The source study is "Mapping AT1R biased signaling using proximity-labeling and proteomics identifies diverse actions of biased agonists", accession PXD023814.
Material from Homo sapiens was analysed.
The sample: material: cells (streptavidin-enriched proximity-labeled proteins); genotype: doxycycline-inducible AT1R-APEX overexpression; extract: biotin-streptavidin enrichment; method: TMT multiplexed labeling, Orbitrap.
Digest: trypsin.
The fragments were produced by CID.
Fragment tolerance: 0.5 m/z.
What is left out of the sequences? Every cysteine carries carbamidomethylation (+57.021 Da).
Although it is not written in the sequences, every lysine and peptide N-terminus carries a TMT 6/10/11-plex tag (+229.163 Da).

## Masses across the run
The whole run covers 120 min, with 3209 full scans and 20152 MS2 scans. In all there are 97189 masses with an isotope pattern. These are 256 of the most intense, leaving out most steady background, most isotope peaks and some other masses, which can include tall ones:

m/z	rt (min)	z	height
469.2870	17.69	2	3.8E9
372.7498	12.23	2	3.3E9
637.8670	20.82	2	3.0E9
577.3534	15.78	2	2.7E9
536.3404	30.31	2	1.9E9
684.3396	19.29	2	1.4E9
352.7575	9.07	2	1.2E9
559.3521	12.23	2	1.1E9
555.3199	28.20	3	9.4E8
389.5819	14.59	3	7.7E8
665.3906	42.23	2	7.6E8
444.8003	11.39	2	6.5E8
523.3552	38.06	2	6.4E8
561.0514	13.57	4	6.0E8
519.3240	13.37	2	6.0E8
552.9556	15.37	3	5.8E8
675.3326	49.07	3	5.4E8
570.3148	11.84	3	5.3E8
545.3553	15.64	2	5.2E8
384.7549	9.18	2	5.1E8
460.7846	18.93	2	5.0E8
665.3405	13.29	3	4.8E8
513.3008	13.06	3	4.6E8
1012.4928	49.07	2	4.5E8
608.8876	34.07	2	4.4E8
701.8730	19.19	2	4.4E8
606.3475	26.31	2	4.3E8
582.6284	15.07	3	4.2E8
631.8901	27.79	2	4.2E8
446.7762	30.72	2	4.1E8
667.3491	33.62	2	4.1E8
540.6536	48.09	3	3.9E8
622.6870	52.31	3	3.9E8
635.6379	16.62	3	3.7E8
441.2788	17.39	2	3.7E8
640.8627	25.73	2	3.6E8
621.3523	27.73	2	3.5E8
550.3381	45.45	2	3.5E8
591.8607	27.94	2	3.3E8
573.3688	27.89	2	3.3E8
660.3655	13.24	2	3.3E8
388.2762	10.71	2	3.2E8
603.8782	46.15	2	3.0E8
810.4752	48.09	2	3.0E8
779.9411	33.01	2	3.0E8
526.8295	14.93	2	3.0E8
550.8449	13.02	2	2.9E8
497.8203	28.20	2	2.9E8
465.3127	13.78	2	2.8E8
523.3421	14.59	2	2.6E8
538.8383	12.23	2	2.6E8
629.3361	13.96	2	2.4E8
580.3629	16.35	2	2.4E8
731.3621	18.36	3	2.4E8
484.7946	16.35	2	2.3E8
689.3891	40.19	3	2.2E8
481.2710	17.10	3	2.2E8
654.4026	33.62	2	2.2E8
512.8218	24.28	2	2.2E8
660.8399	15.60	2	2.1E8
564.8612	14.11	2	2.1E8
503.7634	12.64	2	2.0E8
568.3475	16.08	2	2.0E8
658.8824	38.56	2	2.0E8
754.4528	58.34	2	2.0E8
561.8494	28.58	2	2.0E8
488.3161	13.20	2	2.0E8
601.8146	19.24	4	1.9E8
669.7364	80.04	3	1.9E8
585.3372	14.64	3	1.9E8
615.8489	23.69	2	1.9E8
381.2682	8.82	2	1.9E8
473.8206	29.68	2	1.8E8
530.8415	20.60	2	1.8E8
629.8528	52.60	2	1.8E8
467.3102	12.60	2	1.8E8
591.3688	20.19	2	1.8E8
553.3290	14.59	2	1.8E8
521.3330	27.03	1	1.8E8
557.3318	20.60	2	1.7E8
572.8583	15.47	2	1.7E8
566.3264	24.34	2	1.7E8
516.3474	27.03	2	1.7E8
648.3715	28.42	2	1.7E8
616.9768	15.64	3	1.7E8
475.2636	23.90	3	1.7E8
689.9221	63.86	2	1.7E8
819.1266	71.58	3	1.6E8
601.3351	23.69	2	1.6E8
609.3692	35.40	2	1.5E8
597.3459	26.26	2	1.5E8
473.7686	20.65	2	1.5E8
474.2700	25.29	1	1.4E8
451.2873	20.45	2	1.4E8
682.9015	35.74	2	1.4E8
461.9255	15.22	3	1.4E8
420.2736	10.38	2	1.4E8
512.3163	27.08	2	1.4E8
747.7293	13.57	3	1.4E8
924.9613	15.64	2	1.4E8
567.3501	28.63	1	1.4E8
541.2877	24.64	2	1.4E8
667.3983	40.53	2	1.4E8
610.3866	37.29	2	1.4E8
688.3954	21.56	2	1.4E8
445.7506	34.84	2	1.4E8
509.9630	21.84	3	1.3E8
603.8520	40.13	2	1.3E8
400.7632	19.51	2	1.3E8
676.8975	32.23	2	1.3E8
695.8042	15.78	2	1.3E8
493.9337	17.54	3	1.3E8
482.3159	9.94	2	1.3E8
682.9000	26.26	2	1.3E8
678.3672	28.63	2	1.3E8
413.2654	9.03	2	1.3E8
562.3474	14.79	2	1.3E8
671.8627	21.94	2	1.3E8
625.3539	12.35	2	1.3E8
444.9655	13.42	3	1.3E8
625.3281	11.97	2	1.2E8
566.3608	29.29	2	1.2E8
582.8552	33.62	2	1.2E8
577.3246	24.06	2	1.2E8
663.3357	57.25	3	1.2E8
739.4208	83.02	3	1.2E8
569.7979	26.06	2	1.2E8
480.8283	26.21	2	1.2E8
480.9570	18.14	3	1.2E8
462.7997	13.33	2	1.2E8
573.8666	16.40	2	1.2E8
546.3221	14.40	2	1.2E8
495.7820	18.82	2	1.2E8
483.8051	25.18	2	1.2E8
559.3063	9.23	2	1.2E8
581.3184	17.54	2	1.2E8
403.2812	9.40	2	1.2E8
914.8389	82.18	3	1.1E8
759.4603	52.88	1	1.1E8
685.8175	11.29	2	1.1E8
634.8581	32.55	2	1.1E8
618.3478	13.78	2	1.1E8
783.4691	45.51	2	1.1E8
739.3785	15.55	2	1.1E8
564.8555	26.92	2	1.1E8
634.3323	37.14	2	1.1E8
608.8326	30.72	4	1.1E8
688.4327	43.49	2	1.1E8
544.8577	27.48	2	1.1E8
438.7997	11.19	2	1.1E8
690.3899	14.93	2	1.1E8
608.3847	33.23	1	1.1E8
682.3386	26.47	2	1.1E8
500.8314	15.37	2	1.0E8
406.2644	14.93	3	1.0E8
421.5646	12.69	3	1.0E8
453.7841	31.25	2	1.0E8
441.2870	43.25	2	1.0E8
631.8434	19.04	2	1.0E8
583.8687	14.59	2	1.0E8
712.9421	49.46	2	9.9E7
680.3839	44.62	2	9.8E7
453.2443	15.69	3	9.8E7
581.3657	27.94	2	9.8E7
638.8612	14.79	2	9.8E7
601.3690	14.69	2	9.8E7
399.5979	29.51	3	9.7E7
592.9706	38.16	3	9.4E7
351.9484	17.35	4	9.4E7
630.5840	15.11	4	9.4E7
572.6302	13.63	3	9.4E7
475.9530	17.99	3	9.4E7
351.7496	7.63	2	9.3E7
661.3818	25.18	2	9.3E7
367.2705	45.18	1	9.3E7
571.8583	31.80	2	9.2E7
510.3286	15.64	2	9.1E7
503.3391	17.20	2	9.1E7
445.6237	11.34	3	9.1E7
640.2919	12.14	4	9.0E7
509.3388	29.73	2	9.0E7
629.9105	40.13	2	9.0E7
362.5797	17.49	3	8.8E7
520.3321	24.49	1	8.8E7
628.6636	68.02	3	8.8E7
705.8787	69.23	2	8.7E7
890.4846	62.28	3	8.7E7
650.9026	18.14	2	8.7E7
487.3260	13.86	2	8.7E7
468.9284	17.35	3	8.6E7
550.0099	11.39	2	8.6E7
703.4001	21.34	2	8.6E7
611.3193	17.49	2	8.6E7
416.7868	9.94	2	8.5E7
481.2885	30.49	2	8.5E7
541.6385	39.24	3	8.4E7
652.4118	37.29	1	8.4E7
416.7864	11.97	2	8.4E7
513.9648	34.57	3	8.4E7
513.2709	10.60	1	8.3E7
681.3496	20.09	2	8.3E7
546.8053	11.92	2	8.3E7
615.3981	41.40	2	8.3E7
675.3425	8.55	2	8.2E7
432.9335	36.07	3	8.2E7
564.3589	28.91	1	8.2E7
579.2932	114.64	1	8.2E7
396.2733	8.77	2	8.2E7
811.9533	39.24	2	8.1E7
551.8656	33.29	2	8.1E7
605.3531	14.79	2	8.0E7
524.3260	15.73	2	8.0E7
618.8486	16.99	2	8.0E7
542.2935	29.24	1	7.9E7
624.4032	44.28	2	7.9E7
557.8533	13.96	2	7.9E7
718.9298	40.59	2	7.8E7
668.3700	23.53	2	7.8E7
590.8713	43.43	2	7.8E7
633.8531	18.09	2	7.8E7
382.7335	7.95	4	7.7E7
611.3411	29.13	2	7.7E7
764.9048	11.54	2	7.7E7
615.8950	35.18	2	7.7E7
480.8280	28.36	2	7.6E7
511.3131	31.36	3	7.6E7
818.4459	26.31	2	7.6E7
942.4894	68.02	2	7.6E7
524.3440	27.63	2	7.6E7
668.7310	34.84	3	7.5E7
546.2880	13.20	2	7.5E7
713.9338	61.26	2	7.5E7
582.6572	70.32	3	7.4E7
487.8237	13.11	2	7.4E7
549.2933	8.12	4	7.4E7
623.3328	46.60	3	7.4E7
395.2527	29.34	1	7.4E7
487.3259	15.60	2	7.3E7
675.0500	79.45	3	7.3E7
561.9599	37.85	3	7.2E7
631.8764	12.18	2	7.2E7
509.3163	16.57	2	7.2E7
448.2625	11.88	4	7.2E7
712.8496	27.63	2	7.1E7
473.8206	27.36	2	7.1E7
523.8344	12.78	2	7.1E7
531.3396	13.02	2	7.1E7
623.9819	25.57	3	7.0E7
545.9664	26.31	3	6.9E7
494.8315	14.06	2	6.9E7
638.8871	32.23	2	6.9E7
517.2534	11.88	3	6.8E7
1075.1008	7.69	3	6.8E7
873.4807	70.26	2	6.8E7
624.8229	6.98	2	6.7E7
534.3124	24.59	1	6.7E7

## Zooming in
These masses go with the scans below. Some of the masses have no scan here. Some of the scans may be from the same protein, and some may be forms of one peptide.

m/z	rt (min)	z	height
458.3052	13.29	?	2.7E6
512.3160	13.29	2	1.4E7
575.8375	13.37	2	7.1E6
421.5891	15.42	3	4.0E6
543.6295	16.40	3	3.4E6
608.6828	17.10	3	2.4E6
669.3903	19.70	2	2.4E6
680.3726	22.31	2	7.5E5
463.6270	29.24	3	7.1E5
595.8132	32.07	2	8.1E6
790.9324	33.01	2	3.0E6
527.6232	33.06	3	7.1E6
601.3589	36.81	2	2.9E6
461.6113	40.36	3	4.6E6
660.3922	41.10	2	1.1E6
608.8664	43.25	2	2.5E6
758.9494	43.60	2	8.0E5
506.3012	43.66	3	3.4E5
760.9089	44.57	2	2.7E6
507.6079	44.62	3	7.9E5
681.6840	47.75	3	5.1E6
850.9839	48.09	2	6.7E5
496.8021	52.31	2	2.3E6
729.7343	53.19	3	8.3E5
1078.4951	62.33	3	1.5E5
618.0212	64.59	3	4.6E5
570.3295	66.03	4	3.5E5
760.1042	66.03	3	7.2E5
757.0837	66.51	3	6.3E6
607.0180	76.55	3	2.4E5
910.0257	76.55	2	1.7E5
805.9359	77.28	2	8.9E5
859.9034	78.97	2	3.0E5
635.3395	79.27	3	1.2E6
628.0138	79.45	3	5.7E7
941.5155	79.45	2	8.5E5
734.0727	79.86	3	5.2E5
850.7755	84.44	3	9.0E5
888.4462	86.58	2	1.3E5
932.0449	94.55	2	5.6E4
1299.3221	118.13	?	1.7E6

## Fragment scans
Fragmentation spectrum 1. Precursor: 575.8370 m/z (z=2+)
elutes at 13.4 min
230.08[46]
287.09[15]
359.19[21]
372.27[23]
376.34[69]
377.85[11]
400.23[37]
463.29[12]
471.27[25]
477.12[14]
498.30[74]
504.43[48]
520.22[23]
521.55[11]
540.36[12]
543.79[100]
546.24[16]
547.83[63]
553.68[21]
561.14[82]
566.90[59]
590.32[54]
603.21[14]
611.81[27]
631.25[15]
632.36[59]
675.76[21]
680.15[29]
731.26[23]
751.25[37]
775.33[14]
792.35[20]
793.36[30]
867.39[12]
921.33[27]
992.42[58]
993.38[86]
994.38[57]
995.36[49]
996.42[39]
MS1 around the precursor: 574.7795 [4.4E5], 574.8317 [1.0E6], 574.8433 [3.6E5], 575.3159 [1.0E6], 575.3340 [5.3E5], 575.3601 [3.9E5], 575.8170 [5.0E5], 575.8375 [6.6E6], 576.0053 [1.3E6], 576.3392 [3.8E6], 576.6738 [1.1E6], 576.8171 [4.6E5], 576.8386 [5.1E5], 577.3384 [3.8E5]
Candidate: GLACGSK
Probability: 0.99
Other possibilities: none close
From: Neurogenic locus notch homolog protein 1 (NOTCH1, P46531)
Peak labels:
ion	m/z
b1	287.09
y1-NH3	359.19
a2	372.27
y1 or y5++	376.34
b2	400.23
y2	463.29
b3	471.27
y3	520.22
prec-H2O++	566.90
b4	631.25
y4	680.15
y5	751.25
b6	775.33

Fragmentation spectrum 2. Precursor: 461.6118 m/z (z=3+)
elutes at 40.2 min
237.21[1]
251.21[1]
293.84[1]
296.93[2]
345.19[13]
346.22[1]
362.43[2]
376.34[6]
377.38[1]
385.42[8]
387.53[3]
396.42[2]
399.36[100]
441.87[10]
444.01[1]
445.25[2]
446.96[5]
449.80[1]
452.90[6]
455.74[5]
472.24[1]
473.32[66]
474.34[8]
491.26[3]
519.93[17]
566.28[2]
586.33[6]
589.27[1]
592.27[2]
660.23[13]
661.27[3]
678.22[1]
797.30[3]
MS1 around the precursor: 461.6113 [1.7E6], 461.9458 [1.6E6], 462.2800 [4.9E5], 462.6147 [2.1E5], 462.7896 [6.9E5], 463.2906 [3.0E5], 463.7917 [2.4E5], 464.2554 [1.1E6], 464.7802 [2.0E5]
Candidate: DPFAHLPK
Probability: 0.99
Other possibilities: none close
From: Elongation factor 1-gamma (EEF1G, P26641)
Peak labels:
ion	m/z
b1	345.19
y1	376.34
y1 M+1	377.38
b5++	399.36
y2	473.32
y2 M+1	474.34
y7++	519.93
y3	586.33
b4	660.23
b4 M+1	661.27
b5	797.30

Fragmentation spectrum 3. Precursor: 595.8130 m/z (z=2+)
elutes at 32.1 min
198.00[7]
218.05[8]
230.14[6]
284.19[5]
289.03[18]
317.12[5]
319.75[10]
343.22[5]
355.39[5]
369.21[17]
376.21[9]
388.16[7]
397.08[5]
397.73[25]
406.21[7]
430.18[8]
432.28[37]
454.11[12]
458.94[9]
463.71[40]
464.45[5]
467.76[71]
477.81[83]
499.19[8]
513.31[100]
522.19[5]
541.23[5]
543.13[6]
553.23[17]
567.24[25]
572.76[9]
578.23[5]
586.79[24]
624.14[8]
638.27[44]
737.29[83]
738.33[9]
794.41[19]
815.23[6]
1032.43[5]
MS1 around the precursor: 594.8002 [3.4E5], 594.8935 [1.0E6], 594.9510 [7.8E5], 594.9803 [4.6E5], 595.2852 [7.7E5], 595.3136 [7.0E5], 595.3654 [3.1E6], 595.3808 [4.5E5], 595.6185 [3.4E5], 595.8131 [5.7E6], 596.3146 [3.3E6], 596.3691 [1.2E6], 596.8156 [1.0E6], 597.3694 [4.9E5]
Candidate: LSHAVGCAF
Probability: 0.99
Other possibilities: none close
From: Protein numb homolog (NUMB, P49757) (or a close relative)
Peak labels:
ion	m/z
b4++	319.75
b1	343.22
b5++	369.21
y3	397.08
b6++	397.73
b2	430.18
y4	454.11
b7++	477.81
b8++	513.31
y5	553.23
b3	567.24
prec-H2O++	586.79
y6	624.14
b4	638.27
b5	737.29
b5 M+1	738.33
b6	794.41

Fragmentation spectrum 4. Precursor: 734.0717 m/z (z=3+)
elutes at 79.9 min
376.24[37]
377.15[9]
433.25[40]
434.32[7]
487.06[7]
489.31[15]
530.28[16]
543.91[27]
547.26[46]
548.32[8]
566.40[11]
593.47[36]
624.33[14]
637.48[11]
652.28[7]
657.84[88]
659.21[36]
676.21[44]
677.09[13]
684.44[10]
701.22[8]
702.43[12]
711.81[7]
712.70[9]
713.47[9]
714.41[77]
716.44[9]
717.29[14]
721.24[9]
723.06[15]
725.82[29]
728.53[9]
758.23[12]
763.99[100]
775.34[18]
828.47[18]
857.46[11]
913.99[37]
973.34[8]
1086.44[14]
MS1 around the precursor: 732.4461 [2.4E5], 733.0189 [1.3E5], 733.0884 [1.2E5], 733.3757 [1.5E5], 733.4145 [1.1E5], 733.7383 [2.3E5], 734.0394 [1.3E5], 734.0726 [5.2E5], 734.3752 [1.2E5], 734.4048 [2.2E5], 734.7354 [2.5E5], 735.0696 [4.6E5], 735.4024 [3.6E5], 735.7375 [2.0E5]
Candidate: no confident match

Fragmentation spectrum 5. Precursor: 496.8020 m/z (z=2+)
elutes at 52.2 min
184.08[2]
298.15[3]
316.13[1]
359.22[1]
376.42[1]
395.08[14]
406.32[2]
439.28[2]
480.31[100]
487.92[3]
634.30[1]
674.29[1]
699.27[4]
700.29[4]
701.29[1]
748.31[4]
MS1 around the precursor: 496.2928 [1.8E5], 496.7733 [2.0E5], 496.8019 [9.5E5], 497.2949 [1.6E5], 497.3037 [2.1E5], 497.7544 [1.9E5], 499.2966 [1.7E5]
Candidate: no reliable match

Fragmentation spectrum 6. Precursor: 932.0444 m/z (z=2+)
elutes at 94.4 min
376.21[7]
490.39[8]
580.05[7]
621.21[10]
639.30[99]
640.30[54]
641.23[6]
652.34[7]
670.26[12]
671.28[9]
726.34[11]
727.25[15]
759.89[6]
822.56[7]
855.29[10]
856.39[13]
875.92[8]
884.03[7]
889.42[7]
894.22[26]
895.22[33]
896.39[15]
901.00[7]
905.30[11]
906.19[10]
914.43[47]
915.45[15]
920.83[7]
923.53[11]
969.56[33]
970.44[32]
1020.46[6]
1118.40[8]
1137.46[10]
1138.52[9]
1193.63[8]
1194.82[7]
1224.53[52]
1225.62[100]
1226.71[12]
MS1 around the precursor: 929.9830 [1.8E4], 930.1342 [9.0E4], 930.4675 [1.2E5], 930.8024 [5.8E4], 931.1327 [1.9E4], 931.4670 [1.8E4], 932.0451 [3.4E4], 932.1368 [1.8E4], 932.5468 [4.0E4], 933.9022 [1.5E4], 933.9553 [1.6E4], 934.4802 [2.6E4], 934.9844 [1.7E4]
Candidate: DIVINANPASPPLSLL
Probability: 0.50
Other possibilities: none close
From: Aminoacyl tRNA synthase complex-interacting multifunctional protein 2 (AIMP2, Q13155), if the peptide is right
Peak labels:
ion	m/z
y6-H2O	621.21
y6	639.30
y6 M+1	640.30
b4-H2O	652.34
b4	670.26
y7	726.34
b6	855.29
y9	894.22
b7	969.56
b9	1137.46
b9 M+1	1138.52
y12	1193.63
y12 M+1	1194.82
b10	1224.53

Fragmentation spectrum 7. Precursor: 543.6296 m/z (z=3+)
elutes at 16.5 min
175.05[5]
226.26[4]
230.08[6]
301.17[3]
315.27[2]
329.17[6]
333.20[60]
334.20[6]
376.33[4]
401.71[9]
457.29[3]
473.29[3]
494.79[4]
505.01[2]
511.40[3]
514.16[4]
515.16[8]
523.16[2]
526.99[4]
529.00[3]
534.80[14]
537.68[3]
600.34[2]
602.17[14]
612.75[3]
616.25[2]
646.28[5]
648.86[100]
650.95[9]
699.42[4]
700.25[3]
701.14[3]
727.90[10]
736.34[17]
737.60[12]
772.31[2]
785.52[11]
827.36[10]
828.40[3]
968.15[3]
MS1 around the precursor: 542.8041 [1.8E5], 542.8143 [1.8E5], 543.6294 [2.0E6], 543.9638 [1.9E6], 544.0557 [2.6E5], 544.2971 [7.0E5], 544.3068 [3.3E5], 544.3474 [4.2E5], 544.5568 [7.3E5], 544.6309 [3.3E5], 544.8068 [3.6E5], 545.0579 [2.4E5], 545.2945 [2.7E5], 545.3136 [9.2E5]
Candidate: VSVMRPQPGDTGR
Probability: 0.99
Other possibilities: none close
From: Anthrax toxin receptor 1 (ANTXR1, Q9H6X2)
Peak labels:
ion	m/z
y1	175.05
a1	301.17
b1	329.17
y3	333.20
b5++	401.71
b7++	514.16
b3	515.16
y6	602.17
b4	646.28
b10++	648.86
y12++	650.95
b11++	699.42
b12++	727.90
b5-NH3	785.52
y8	827.36
y8 M+1	828.40

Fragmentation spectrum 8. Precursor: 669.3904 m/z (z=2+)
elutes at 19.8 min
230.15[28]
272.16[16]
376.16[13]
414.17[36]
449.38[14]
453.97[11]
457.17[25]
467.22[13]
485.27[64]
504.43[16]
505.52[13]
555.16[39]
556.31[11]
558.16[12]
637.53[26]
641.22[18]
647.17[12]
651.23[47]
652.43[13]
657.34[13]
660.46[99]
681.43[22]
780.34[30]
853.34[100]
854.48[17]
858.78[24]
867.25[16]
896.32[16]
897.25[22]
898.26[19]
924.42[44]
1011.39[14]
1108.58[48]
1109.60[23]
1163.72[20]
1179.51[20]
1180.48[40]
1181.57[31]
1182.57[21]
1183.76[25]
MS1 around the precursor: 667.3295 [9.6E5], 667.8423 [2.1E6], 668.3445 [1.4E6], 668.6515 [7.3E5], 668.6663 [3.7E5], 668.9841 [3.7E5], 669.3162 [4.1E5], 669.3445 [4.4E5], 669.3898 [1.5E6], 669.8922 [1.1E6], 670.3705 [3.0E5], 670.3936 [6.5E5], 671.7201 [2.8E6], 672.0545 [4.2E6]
Candidate: PSAPVVSGPAAR
Probability: 0.99
Other possibilities: none close
From: Tyrosine-protein phosphatase non-receptor type substrate 1 (SIRPA, P78324) (or a close relative)
Peak labels:
ion	m/z
y4 or b2	414.17
a3	457.17
b3-H2O	467.22
b3	485.27
y6	558.16
y7	657.34
prec-H2O++	660.46
b5	681.43
b6	780.34
y9	853.34
y9 M+1	854.48
b7	867.25
y10	924.42
y11	1011.39
b11	1163.72

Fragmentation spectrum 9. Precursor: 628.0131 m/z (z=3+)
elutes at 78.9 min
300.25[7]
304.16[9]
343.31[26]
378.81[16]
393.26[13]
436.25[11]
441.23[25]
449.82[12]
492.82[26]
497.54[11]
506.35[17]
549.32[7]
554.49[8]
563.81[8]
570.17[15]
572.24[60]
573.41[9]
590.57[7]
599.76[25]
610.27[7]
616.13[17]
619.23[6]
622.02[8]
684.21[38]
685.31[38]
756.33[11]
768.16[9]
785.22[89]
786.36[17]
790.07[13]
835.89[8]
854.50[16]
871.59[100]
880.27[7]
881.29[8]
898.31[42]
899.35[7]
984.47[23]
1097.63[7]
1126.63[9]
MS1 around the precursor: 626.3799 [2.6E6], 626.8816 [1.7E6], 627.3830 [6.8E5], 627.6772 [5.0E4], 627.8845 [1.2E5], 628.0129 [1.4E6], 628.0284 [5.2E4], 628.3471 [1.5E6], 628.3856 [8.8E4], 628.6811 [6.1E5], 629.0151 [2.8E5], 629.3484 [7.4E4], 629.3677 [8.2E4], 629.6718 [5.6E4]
Candidate: ALSAIADLLTNEHER
Probability: 0.99
Other possibilities: none close
From: Catenin delta-1 (CTNND1, O60716)
Peak labels:
ion	m/z
y7+++	300.25
y2	304.16
b5++	343.31
b6++	378.81
y6++	393.26
b7++	436.25
y3 or y7-NH3++	441.23
y7++	449.82
b8++	492.82
y8++	506.35
b9++	549.32
y9++	563.81
y4	570.17
b4	572.24
b4 M+1	573.41
b10++ or y10++	599.76
prec-H2O+++	622.02
y5	684.21
b6	756.33
y6-NH3	768.16
y6	785.22
y6 M+1	786.36
b13++	790.07
b14++	854.50
b7	871.59
y7-H2O	880.27
y7-NH3	881.29
y7	898.31
y7 M+1	899.35
b8	984.47
b9	1097.63

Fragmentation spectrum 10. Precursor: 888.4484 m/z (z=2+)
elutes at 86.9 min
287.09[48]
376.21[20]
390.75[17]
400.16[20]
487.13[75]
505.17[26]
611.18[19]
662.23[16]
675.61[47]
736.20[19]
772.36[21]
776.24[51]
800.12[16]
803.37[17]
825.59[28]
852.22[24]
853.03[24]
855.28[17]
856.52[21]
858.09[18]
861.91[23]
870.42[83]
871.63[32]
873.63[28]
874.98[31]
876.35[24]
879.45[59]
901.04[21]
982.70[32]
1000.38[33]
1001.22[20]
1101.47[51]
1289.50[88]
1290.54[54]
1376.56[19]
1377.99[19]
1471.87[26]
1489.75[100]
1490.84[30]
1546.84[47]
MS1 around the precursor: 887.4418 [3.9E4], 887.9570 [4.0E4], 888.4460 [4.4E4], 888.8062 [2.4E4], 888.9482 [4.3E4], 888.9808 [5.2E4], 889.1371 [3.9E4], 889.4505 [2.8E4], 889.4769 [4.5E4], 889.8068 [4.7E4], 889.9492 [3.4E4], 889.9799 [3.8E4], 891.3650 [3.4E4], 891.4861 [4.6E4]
Candidate: NWIEEVTGMSIGPN
Probability: 0.99
Other possibilities: none close
From: Calponin-3 (CNN3, Q15417)
Peak labels:
ion	m/z
y3	287.09
y4	400.16
y5	487.13
b4	772.36
y8	776.24
y9	874.98
prec-H2O++	879.45
b6	1000.38
b6 M+1	1001.22
b7	1101.47
b9	1289.50
b9 M+1	1290.54
b10	1376.56
b11	1489.75
b11 M+1	1490.84
b12	1546.84

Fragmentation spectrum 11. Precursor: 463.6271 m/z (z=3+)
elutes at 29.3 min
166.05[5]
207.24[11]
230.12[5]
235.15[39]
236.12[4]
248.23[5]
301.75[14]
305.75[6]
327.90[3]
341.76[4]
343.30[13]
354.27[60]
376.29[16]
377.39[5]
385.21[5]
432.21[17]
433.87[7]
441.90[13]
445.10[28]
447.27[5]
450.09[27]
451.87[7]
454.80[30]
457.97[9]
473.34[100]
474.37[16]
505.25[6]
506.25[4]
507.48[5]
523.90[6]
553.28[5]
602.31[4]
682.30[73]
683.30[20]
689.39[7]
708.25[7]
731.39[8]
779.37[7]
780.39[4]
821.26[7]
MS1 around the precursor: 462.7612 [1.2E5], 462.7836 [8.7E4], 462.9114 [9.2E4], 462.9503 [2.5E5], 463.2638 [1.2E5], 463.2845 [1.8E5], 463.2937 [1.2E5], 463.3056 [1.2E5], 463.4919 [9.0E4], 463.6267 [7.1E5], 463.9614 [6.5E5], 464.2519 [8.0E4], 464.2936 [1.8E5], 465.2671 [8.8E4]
Candidate: IPIEPHPK
Probability: 0.99
Other possibilities: none close
From: APC membrane recruitment protein 2 (AMER2, Q8N7J2)
Peak labels:
ion	m/z
y3++	305.75
b4++	341.76
b1	343.30
y4++	354.27
y1	376.29
y1 M+1	377.39
prec-H2O+++	457.97
y2	473.34
y2 M+1	474.37
b7++	507.48
y7++	523.90
b3	553.28
b4	682.30
b4 M+1	683.30
b5	779.37
b5 M+1	780.39

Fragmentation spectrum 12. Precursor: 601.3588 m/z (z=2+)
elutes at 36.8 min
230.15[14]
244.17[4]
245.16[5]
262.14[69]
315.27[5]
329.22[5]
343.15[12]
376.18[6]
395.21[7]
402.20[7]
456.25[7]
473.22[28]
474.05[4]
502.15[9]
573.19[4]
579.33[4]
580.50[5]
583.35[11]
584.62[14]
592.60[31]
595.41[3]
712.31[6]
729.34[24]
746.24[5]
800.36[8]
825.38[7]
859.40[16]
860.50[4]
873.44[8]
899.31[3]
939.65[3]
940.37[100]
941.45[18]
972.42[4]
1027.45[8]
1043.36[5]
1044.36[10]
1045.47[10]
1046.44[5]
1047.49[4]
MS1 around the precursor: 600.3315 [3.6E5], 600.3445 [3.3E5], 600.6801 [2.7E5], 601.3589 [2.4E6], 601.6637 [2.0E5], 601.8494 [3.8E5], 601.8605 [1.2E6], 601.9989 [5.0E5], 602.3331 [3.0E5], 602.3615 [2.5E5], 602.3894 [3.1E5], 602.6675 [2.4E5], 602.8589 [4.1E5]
Candidate: ILQQLDSR
Probability: 0.99
Other possibilities: none close
From: Metal cation symporter ZIP14 (SLC39A14, Q15043)
Peak labels:
ion	m/z
y2-H2O	244.17
y2	262.14
a1	315.27
b1	343.15
b2	456.25
y4-NH3	473.22
y4-NH3 M+1	474.05
prec-H2O++	592.60
b4	712.31
y6-NH3	729.34
y6	746.24
b5	825.38
y7	859.40
y7 M+1	860.50
b6	940.37
b6 M+1	941.45
b7	1027.45

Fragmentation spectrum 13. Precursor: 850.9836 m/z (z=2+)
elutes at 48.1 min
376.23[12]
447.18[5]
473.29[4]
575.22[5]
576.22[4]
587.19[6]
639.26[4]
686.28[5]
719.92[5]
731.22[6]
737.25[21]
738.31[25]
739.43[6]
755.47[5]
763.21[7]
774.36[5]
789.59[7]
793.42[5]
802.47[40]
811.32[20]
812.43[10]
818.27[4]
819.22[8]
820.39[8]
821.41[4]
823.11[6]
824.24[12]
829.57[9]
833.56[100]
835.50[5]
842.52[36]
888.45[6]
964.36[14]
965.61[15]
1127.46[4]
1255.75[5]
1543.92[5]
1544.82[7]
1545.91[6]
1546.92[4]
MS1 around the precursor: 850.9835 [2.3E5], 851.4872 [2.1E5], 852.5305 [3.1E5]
Candidate: TYQDILYQAK
Probability: 0.98
Other possibilities: none close
From: Ras GTPase-activating-like protein IQGAP1 (IQGAP1, P46940)
Peak labels:
ion	m/z
y1	376.23
y2	447.18
y3	575.22
y9++	686.28
b4	737.25
y4	738.31
y4 M+1	739.43
y6	964.36

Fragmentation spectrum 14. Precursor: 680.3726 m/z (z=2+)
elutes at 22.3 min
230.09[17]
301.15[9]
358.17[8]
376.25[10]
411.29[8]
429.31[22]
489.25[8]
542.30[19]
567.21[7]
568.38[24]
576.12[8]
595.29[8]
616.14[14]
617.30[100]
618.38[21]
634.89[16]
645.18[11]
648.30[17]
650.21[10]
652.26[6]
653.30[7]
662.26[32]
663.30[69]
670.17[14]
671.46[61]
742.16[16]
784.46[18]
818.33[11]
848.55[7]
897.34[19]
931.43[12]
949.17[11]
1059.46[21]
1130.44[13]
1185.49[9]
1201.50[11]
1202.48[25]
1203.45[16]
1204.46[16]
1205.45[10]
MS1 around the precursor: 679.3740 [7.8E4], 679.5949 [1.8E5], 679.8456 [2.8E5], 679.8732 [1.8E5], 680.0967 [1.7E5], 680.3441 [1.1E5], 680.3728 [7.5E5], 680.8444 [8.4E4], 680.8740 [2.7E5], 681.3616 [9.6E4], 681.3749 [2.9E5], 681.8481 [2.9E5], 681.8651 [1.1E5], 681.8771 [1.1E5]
Candidate: AGAIQNLCAGR
Probability: 0.99
Other possibilities: none close
From: Catenin delta-1 (CTNND1, O60716)
Peak labels:
ion	m/z
b1	301.15
b2	358.17
b3-H2O	411.29
b3	429.31
b4	542.30
y5	576.12
b5-H2O	652.26
b5-NH3	653.30
prec-H2O++	671.46
b6	784.46
y7	818.33
b7	897.34
y8	931.43
y10	1059.46
b10	1185.49

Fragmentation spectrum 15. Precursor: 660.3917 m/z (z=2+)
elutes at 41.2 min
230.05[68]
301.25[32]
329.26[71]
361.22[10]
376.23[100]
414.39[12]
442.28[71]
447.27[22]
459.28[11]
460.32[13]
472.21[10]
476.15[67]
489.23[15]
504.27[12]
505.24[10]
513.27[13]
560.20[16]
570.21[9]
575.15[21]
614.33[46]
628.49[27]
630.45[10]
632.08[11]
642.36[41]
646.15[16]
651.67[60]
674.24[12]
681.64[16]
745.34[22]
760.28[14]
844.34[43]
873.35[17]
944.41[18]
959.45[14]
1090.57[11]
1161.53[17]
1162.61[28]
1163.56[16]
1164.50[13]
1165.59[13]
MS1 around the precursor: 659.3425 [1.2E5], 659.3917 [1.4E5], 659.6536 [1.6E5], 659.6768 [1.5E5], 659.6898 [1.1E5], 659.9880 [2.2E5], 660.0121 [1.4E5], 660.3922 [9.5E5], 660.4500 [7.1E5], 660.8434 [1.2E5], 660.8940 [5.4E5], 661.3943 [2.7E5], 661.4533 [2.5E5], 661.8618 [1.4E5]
Candidate: MDVANLAK
Probability: 0.99
Other possibilities: none close
From: Rac GTPase-activating protein 1 (RACGAP1, Q9H0H5)
Peak labels:
ion	m/z
b1	361.22
y1	376.23
y2	447.27
b2	476.15
y3	560.20
b3	575.15
b4	646.15
prec-H2O++	651.67
y4	674.24
y5	745.34
b5	760.28
y6	844.34
b6	873.35
b7	944.41
y7	959.45

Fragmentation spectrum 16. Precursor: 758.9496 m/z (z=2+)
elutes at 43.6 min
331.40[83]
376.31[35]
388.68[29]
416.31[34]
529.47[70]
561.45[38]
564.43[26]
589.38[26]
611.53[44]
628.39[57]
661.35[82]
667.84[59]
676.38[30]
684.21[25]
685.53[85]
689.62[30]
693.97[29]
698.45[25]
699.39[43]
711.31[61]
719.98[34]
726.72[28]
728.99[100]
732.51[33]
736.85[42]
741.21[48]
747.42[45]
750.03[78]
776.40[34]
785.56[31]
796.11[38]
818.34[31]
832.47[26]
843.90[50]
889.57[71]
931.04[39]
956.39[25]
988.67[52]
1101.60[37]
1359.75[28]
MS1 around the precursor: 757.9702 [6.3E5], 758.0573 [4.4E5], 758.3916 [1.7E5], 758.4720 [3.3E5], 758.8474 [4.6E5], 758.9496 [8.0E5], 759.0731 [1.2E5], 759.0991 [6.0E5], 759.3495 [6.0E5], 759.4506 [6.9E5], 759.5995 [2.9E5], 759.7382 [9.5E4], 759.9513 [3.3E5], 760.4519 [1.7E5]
Candidate: SVLVAAGETATLR
Probability: 0.99
Other possibilities: none close
From: Tyrosine-protein phosphatase non-receptor type substrate 1 (SIRPA, P78324)
Peak labels:
ion	m/z
b2	416.31
b3	529.47
y5	561.45
b4	628.39
b5	699.39
y7	747.42
prec-H2O++	750.03
y8	818.34
y9	889.57
b8	956.39
y10	988.67
y11	1101.60

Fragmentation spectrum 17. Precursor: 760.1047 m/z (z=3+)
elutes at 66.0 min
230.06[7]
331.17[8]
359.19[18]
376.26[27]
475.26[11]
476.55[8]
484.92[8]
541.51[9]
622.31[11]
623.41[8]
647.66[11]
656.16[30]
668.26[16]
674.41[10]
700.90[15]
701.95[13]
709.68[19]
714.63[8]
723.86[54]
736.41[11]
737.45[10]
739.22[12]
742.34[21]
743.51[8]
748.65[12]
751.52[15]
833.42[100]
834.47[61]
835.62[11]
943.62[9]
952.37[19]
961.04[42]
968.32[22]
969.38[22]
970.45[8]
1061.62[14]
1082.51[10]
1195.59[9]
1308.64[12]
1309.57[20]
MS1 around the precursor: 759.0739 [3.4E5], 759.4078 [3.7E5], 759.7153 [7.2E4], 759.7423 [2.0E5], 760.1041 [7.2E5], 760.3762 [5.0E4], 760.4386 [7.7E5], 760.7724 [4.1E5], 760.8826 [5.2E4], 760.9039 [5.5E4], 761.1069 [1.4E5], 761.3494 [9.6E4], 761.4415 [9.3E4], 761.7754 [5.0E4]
Candidate: EPLVANDILNHPNFVK
Probability: 0.99
Other possibilities: none close
From: VWFA and cache domain-containing protein 1 (CACHD1, Q5VU97)
Peak labels:
ion	m/z
a1	331.17
b1 or y1-NH3	359.19
y1	376.26
y2	475.26
b7++	484.92
b8++	541.51
y3	622.31
y9++	656.16
b4	668.26
b11++	723.86
y4	736.41
b5	739.22
y5	833.42
y5 M+1	834.47
b15++ or y6-H2O	952.37
y15++	961.04
b7	968.32
b10	1308.64

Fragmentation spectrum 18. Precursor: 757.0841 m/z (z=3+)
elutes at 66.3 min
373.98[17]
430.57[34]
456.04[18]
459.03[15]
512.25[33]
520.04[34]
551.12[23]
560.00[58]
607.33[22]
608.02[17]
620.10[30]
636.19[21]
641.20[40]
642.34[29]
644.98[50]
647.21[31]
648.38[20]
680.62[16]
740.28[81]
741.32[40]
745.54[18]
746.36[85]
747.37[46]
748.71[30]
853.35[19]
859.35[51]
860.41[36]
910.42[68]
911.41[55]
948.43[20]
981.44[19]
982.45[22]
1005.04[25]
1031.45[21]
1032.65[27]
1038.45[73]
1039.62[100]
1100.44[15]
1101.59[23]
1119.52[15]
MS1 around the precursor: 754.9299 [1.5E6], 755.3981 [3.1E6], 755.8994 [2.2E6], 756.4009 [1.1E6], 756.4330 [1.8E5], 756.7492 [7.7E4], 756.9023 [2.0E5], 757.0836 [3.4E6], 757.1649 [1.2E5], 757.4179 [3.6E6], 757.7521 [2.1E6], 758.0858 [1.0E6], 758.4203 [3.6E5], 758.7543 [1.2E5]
Candidate: TTTNVLGDSLGAGIVEHLSR
Probability: 0.99
Other possibilities: none close
From: Excitatory amino acid transporter 1 (SLC1A3, P43003)
Peak labels:
ion	m/z
y4	512.25
y10++	520.04
b10-H2O++ or y18-H2O+++	607.33
y12++	620.10
y5	641.20
b11++	644.98
b4	647.21
b12++	680.62
y6	740.28
y6 M+1	741.32
b5	746.36
b5 M+1	747.37
y7	853.35
b6	859.35
b6 M+1	860.41
y8	910.42
b17++	948.43
y9	981.44
b18++	1005.04
b8	1031.45
y10	1038.45
b9-H2O	1100.44

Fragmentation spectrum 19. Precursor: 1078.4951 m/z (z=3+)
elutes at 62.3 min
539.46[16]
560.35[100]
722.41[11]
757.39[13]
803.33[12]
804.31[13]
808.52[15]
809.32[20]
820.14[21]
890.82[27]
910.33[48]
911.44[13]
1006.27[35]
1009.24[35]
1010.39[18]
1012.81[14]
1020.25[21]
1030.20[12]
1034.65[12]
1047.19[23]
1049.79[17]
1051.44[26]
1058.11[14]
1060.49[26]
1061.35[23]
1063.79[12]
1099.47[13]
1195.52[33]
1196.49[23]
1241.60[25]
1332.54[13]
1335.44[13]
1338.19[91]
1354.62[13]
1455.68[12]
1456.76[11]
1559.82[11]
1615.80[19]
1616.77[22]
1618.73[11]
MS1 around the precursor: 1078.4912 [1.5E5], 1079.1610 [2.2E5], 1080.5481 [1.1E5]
Candidate: ASGDPYWAYSGAYGPEHWVTSSVSCGGR
Probability: 0.90
Other possibilities: none close
From: Receptor-type tyrosine-protein phosphatase gamma (PTPRG, P23470)
Peak labels:
ion	m/z
y15+++ or b8++	539.46
b4	560.35
y7	722.41
y15++	808.52
y8	809.32
y9	910.33
y9 M+1	911.44
b7	1006.27
y10	1009.24
y10 M+1	1010.39
b17++	1020.25
y11	1195.52
y11 M+1	1196.49
y12	1332.54
b12	1455.68
b12 M+1	1456.76
y15	1615.80
y15 M+1	1616.77
b13	1618.73

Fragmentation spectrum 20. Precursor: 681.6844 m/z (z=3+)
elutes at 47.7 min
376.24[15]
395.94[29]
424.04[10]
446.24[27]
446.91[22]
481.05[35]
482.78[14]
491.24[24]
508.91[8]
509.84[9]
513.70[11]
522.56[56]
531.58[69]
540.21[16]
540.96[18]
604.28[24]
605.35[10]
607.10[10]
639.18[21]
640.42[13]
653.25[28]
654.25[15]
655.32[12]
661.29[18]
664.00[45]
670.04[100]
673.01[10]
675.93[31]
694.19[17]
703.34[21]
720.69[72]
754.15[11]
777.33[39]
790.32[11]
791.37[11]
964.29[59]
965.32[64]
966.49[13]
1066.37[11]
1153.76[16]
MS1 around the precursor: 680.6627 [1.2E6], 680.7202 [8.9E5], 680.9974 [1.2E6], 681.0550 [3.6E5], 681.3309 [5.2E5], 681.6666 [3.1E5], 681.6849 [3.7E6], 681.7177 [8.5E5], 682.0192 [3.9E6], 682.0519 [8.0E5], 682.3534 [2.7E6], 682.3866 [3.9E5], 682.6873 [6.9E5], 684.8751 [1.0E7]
Candidate: YFLHTSTPLDYEATR
Probability: 0.99
Other possibilities: none close
From: Protocadherin-7 (PCDH7, O60245)
Peak labels:
ion	m/z
b4++	395.94
b5++	446.24
y8++	482.78
b2 or b7++	540.21
y5	639.18
b3	653.25
b3 M+1	654.25
prec-H2O+++	675.93
b10++	703.34
y6	754.15
b4	790.32
y8	964.29

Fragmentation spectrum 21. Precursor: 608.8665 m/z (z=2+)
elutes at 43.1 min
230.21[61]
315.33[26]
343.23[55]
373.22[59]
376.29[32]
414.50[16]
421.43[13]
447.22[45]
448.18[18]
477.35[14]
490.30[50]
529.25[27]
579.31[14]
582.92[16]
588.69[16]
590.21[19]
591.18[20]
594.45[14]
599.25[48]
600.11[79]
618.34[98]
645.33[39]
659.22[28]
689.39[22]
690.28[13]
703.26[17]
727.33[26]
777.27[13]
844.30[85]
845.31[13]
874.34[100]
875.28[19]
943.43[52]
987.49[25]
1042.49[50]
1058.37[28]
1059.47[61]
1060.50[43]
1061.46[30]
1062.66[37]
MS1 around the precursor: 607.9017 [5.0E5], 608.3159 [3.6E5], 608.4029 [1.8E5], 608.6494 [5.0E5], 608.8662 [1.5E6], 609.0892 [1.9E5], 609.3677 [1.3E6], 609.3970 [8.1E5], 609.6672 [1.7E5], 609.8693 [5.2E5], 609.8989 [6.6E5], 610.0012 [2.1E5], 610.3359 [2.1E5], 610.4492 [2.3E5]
Candidate: LFQPEVVR
Probability: 0.99
Other possibilities: none close
From: Catenin delta-1 (CTNND1, O60716)
Peak labels:
ion	m/z
b1	343.23
y3	373.22
b2	490.30
a3	590.21
y5	599.25
prec-H2O++	600.11
b3	618.34
y6	727.33
b5	844.30
b5 M+1	845.31
y7	874.34
y7 M+1	875.28
b6	943.43
b7	1042.49

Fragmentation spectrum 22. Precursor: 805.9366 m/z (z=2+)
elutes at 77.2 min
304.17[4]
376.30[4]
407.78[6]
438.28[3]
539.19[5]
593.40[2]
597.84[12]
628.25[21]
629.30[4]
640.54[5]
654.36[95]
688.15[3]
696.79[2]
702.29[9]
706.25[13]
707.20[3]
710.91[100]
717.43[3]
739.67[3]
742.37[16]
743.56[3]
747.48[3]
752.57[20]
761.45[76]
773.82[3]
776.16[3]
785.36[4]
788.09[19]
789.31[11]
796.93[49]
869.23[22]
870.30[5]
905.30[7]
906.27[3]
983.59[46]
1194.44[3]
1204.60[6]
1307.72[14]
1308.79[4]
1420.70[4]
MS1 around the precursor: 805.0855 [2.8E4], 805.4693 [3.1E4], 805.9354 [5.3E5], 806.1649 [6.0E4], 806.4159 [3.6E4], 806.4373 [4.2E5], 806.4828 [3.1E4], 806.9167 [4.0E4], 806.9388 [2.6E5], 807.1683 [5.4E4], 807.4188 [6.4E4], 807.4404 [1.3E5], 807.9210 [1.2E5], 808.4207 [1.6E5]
Candidate: DFTIYNPNLLTA
Probability: 0.99
Other possibilities: none close
From: Vang-like protein 1 (VANGL1, Q8TAA9)
Peak labels:
ion	m/z
y3	304.17
b3	593.40
y6	628.25
y6 M+1	629.30
b4-H2O	688.15
b4	706.25
b4 M+1	707.20
y7	742.37
y7 M+1	743.56
prec-H2O++	796.93
b5	869.23
b5 M+1	870.30
y8	905.30
y8 M+1	906.27
b6	983.59
b8	1194.44
b9	1307.72
b9 M+1	1308.79
b10	1420.70

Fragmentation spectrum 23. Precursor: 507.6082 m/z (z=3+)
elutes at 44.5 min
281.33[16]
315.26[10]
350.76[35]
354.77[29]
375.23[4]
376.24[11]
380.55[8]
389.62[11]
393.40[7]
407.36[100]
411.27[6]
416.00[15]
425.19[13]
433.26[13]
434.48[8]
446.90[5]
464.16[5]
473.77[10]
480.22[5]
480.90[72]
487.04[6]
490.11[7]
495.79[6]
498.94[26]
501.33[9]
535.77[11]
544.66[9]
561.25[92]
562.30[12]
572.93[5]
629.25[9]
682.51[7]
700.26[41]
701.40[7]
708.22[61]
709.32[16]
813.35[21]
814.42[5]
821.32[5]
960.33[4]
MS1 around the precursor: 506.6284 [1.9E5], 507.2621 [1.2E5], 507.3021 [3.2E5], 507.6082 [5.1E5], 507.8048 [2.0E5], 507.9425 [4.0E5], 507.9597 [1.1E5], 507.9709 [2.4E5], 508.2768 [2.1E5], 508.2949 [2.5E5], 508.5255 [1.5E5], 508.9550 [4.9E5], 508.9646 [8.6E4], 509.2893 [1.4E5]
Candidate: EAAQAIFPSMAR
Probability: 0.99
Other possibilities: none close
From: Vang-like protein 1 (VANGL1, Q8TAA9)
Peak labels:
ion	m/z
y5++	281.33
b4++	315.26
b5++	350.76
y6++	354.77
b6++	407.36
y7++	411.27
y8++	446.90
y4	464.16
b7++	480.90
b3	501.33
y5	561.25
y5 M+1	562.30
b4	629.25
b5	700.26
b5 M+1	701.40
y6	708.22
y6 M+1	709.32
b6	813.35
b6 M+1	814.42
y7	821.32
b7	960.33

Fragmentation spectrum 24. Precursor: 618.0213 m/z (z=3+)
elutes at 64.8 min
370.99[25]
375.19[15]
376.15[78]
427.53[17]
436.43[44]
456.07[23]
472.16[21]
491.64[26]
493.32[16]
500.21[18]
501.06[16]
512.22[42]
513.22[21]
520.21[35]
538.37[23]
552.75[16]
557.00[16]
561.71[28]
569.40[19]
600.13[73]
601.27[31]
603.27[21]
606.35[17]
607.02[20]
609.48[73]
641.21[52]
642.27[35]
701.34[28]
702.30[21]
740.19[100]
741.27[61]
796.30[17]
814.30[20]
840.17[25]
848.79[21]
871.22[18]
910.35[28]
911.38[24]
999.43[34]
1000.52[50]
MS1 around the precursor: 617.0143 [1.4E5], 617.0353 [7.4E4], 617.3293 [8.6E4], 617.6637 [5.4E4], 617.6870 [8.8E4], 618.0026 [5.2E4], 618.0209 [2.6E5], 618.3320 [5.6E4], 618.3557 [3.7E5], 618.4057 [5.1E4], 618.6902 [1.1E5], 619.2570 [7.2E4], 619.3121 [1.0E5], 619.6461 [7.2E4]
Relative to scan 18, this peptide measures about 417.19 Da lighter. Shared peaks include scan 18's y4, y5, y6, y8 and y10++. Shifted by that mass, divided by the ion's charge: that scan's b12++ to 472.16 (b8++ here).
Candidate: VLGDSLGAGIVEHLSR
Probability: 0.99
Other possibilities: none close
From: Excitatory amino acid transporter 1 (SLC1A3, P43003)
Peak labels:
ion	m/z
y3	375.19
y8++	456.07
b8++	472.16
b9++	500.21
y4	512.22
y10++	520.21
b10++	557.00
b11++	606.35
y5	641.21
b5	701.34
y6	740.19
y6 M+1	741.27
b14++ or b6-H2O	796.30
b6	814.30
y8	910.35
b9	999.43

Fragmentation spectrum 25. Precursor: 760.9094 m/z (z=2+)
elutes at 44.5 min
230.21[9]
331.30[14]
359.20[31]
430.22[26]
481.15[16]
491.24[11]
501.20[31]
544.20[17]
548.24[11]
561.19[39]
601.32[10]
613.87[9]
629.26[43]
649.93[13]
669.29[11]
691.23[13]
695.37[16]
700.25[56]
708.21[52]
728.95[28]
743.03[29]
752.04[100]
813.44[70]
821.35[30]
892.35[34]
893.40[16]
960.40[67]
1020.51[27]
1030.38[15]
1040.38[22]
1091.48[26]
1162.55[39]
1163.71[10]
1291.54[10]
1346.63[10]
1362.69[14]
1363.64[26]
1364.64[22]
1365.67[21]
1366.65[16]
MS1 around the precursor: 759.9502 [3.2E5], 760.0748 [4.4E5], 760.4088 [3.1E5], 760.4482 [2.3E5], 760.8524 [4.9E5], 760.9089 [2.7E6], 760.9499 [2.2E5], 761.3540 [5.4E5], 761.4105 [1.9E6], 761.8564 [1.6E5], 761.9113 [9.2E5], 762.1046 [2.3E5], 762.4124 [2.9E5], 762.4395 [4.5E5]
The same neutral mass as scan 23, in a different charge state and at about the same time. Shared peaks include scan 23's b3, b4, b5, b6, b7, y5, y6 and y7.
Candidate: EAAQAIFPSMAR
Probability: 0.99
Other possibilities: none close
From: Vang-like protein 1 (VANGL1, Q8TAA9)
Peak labels:
ion	m/z
b1	359.20
b2	430.22
b3	501.20
y5-NH3	544.20
y5	561.19
a4	601.32
b4	629.26
y6-NH3	691.23
b5	700.25
y6	708.21
prec-H2O++	752.04
b6	813.44
y7	821.35
y8	892.35
y8 M+1	893.40
b7	960.40
y9	1020.51
b8-NH3	1040.38
y10	1091.48
y11	1162.55
y11 M+1	1163.71
b11	1346.63

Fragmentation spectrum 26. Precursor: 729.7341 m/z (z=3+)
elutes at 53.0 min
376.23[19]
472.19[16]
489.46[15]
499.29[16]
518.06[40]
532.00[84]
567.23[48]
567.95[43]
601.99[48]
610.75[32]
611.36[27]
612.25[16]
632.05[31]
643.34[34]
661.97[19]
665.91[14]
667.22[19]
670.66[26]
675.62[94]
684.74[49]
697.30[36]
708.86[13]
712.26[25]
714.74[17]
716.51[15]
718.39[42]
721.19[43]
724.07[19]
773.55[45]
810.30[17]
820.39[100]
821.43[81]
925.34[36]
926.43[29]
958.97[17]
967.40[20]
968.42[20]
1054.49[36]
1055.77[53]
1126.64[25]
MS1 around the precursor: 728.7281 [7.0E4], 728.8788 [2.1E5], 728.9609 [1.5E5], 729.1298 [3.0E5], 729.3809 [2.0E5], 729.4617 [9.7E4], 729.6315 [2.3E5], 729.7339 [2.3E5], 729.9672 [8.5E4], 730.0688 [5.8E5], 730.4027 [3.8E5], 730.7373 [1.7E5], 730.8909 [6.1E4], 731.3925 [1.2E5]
Candidate: QNPQIDHASFPPQLLPR
Probability: 0.99
Other possibilities: none close
From: Erbin (ERBIN, Q96RT1)
Peak labels:
ion	m/z
b2	472.19
b7++	532.00
b8++	567.23
b9++ or y16+++	610.75
y11++	632.05
b10++	684.74
b4	697.30
b5	810.30
y7	820.39
b6	925.34
b15++	958.97
y8	967.40
y9	1054.49

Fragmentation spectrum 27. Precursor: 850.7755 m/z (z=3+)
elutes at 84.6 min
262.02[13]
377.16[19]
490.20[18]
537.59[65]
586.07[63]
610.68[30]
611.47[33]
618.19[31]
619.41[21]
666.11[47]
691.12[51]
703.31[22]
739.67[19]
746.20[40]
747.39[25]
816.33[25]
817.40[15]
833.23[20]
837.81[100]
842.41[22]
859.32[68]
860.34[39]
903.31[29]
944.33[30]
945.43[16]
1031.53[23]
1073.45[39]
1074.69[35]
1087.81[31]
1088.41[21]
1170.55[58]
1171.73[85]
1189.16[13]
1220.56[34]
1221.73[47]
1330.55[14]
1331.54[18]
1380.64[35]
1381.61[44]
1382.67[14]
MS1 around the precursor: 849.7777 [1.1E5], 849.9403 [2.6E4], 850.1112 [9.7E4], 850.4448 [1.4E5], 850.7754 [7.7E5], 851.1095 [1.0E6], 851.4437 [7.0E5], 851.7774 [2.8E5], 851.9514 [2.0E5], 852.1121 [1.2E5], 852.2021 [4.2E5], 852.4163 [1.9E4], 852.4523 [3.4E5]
Compared with scan 12, this peptide measures about 1348.60 Da heavier. The peaks in common include that scan's y2, y6 and y7.
Candidate: IGSSELQEFCPTILQQLDSR
Probability: 0.99
Other possibilities: none close
From: Metal cation symporter ZIP14 (SLC39A14, Q15043)
Peak labels:
ion	m/z
y2	262.02
y3	377.16
y4	490.20
y10++	586.07
b9++	610.68
y5	618.19
y11++	666.11
b10++	691.12
b5	703.31
y12++ or b11++	739.67
y6	746.20
y6 M+1	747.39
b6	816.33
b6 M+1	817.40
y7-NH3	842.41
y7	859.32
y7 M+1	860.34
b14++	903.31
b7	944.33
b7 M+1	945.43
y9 or b8	1073.45
b17++	1087.81
y10	1170.55
b9	1220.56
y11	1330.55
b10	1380.64

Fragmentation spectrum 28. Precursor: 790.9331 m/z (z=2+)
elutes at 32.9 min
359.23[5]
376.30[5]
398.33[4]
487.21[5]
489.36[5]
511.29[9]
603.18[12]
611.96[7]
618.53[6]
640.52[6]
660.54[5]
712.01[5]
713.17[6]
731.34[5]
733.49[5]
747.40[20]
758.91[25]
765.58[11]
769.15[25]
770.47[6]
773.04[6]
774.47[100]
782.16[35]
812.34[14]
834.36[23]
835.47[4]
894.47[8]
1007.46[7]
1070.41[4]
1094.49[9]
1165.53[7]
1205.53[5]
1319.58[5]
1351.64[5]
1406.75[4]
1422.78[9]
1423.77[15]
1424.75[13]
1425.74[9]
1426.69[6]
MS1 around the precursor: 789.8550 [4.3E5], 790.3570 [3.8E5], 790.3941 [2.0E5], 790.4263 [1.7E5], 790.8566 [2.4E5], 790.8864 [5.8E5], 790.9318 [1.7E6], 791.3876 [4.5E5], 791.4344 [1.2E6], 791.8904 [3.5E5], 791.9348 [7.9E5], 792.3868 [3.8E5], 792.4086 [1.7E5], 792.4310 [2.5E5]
Candidate: SVSNNYIQTLGR
Probability: 0.85
Other possibilities: none close
From: Catenin delta-1 (CTNND1, O60716)
Peak labels:
ion	m/z
b2-H2O	398.33
b5-H2O	713.17
b5	731.34
prec-H2O++	782.16
b6	894.47
b7	1007.46
y10	1165.53
b11	1406.75

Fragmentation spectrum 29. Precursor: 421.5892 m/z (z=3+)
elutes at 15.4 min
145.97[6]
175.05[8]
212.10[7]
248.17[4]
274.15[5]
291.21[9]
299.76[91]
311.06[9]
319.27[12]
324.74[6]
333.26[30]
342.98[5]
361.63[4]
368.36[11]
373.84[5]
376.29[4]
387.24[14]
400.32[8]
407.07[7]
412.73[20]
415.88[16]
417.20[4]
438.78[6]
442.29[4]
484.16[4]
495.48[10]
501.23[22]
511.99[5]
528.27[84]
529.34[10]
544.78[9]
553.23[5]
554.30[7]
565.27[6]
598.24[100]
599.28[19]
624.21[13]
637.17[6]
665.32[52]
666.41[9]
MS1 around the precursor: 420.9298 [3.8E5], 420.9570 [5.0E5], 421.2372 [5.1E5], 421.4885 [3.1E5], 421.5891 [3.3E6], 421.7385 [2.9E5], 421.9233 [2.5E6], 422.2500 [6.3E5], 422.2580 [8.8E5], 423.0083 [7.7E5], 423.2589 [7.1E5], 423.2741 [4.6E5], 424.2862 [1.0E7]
Candidate: GLQHPNIVR
Probability: 0.99
Other possibilities: none close
From: Serine/threonine-protein kinase WNK1 (WNK1, Q9H4A3) (or a close relative)
Peak labels:
ion	m/z
y1	175.05
y2	274.15
y5++	299.76
b4++	333.26
y6++	368.36
y3	387.24
b2	400.32
prec-H2O+++	415.88
b6++	438.78
b7++	495.48
y4	501.23
b3	528.27
b3 M+1	529.34
b8++	544.78
y5	598.24
y5 M+1	599.28
b4	665.32
b4 M+1	666.41

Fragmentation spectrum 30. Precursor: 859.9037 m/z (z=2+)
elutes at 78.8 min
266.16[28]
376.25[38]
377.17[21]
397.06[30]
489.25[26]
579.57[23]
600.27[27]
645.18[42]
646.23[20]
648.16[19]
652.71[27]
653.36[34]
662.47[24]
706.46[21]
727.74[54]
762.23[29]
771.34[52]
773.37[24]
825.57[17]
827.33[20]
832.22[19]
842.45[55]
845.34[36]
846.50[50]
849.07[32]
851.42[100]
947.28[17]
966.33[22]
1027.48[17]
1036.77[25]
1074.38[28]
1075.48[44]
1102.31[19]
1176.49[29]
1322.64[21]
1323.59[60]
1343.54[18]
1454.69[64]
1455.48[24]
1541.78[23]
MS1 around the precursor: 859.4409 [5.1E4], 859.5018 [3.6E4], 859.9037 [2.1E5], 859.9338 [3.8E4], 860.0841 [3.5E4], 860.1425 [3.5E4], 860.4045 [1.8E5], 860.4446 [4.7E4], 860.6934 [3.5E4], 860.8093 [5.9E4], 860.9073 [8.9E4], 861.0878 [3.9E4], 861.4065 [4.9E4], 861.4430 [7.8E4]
Candidate: FPEELTQTFMSC
Probability: 0.99
Other possibilities: none close
From: Elongation factor 1-gamma (EEF1G, P26641)
Peak labels:
ion	m/z
y2	266.16
y3	397.06
y5	645.18
y5 M+1	646.23
y6	773.37
b5-H2O	827.33
b5	845.34
b7	1074.38
b9	1322.64

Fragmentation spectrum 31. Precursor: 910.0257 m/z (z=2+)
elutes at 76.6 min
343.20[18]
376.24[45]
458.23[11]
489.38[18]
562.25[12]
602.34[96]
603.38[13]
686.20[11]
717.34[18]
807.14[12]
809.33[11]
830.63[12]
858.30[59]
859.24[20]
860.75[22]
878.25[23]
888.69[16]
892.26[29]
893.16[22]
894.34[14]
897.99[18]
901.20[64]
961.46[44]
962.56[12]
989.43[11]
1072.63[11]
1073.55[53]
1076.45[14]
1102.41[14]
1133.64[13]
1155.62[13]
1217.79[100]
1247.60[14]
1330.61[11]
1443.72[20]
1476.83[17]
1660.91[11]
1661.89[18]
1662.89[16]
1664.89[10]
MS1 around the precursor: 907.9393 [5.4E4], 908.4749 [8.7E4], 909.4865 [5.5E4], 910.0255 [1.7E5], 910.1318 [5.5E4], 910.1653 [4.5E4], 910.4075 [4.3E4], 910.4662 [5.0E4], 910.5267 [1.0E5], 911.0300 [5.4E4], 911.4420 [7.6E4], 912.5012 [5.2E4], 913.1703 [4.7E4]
Candidate: LTQNGDMLDLLK
Probability: 0.99
Other possibilities: none close
From: Dedicator of cytokinesis protein 4 (DOCK4, Q8N1I0)
Peak labels:
ion	m/z
b1	343.20
y1	376.24
y2	489.38
y3	602.34
y3 M+1	603.38
b4	686.20
y4	717.34
y5	830.63
b6	858.30
b6 M+1	859.24
prec-H2O++	901.20
y6	961.46
y6 M+1	962.56
b7	989.43
y7	1076.45
b8	1102.41
y8	1133.64
b9	1217.79
y9	1247.60
b10	1330.61
b11	1443.72
y11	1476.83

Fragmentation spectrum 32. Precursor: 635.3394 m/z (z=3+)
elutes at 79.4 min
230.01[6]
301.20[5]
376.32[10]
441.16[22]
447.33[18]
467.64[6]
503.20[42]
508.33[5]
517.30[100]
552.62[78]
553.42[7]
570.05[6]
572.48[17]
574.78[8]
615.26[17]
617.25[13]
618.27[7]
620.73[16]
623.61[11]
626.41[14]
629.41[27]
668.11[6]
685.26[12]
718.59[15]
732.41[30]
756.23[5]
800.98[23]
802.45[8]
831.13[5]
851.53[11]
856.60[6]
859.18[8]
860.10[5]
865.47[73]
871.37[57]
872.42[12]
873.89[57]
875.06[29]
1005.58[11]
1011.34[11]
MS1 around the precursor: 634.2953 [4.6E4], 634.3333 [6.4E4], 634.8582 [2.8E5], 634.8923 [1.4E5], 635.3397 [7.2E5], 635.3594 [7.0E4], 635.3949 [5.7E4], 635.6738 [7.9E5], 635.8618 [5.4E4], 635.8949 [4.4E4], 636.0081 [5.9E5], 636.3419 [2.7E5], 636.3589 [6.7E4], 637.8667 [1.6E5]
Against scan 9, this peptide measures about 21.98 Da heavier. Recurring here: scan 9's b4, b6 and y4. Moved by the same mass, divided by the ion's charge: that scan's b7++ to 447.33, b13++ to 800.98, b14++ to 865.47, y9++ to 574.78.
Candidate: ALSAIADLLTNEHER and a sodium ion in place of a proton (+21.982 Da), position not fixed by the fragments
Probability: 0.90
Other possibilities: none close
From: Catenin delta-1 (CTNND1, O60716)
Peak labels:
ion	m/z
b1	301.20
y3	441.16
b7++	447.33
y4	570.05
b4	572.48
y9++	574.78
prec-H2O+++	629.41
b11++	668.11
b5	685.26
b12++	732.41
b6	756.23
b13++	800.98
y14++	802.45
b14++	865.47
y8	1011.34

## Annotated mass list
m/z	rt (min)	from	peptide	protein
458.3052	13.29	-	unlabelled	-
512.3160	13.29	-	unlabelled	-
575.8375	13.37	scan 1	GLACGSK	NOTCH1
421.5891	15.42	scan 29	GLQHPNIVR	WNK1 (or a close relative)
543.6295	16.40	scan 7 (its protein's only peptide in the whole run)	VSVMRPQPGDTGR	ANTXR1 (rests on one peptide)
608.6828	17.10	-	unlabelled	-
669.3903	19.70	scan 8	PSAPVVSGPAAR	SIRPA (or a close relative)
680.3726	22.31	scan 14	AGAIQNLCAGR	CTNND1
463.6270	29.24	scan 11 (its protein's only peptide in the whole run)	IPIEPHPK	AMER2 (rests on one peptide)
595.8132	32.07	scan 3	LSHAVGCAF	NUMB (or a close relative)
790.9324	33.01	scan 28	SVSNNYIQTLGR	CTNND1
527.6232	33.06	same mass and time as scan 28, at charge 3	SVSNNYIQTLGR	CTNND1
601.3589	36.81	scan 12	ILQQLDSR	SLC39A14
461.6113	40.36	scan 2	DPFAHLPK	EEF1G
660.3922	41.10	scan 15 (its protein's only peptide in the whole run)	MDVANLAK	RACGAP1 (rests on one peptide)
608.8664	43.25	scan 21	LFQPEVVR	CTNND1
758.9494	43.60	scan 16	SVLVAAGETATLR	SIRPA
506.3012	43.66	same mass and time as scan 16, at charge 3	SVLVAAGETATLR	SIRPA
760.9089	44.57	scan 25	EAAQAIFPSMAR	VANGL1
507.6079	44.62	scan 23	EAAQAIFPSMAR	VANGL1
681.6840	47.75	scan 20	YFLHTSTPLDYEATR	PCDH7
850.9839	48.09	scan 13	TYQDILYQAK	IQGAP1
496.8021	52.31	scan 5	unlabelled	-
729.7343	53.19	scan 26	QNPQIDHASFPPQLLPR	ERBIN
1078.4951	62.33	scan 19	ASGDPYWAYSGAYGPEHWVTSSVSCGGR	PTPRG
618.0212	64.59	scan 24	VLGDSLGAGIVEHLSR	SLC1A3
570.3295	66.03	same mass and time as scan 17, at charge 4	EPLVANDILNHPNFVK	CACHD1
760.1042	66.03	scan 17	EPLVANDILNHPNFVK	CACHD1
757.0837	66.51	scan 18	TTTNVLGDSLGAGIVEHLSR	SLC1A3
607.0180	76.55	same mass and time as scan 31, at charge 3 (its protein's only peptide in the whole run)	LTQNGDMLDLLK	DOCK4 (rests on one peptide)
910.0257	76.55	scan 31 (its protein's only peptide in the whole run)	LTQNGDMLDLLK	DOCK4 (rests on one peptide)
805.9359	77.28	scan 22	DFTIYNPNLLTA	VANGL1
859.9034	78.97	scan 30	FPEELTQTFMSC	EEF1G
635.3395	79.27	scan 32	ALSAIADLLTNEHER plus a sodium ion in place of a proton (+21.982 Da), site not determined	CTNND1
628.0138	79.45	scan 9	ALSAIADLLTNEHER	CTNND1
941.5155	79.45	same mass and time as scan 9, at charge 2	ALSAIADLLTNEHER	CTNND1
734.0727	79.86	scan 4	unlabelled	-
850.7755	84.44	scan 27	IGSSELQEFCPTILQQLDSR	SLC39A14
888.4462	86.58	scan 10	NWIEEVTGMSIGPN	CNN3
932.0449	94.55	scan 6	DIVINANPASPPLSLL (uncertain)	AIMP2, if the peptide is right
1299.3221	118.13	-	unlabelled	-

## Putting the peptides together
- Scans 2 and 30: 2 peptides of Elongation factor 1-gamma (EEF1G, P26641). These scans cover residues 278-285 and 328-339 of its 437 residues.
- Scans 8 and 16: 2 peptides of Tyrosine-protein phosphatase non-receptor type substrate 1 (SIRPA, P78324). These scans cover residues 42-54 and 148-159 of its 504 residues. 1 of the peptides could also come from a close relative.
- Scans 9, 14, 21, 28 and 32: 4 peptides of Catenin delta-1 (CTNND1, O60716). These scans cover residues 169-180, 659-666, 685-695 and 711-725 of its 968 residues.
- Scans 12 and 27: 2 peptides of Metal cation symporter ZIP14 (SLC39A14, Q15043). These scans cover residues 109-128 of its 492 residues.
- Scans 18 and 24: 2 peptides of Excitatory amino acid transporter 1 (SLC1A3, P43003). These scans cover residues 480-499 of its 542 residues.
- Scans 22, 23 and 25: 2 peptides of Vang-like protein 1 (VANGL1, Q8TAA9). These scans cover residues 286-297 and 392-403 of its 524 residues.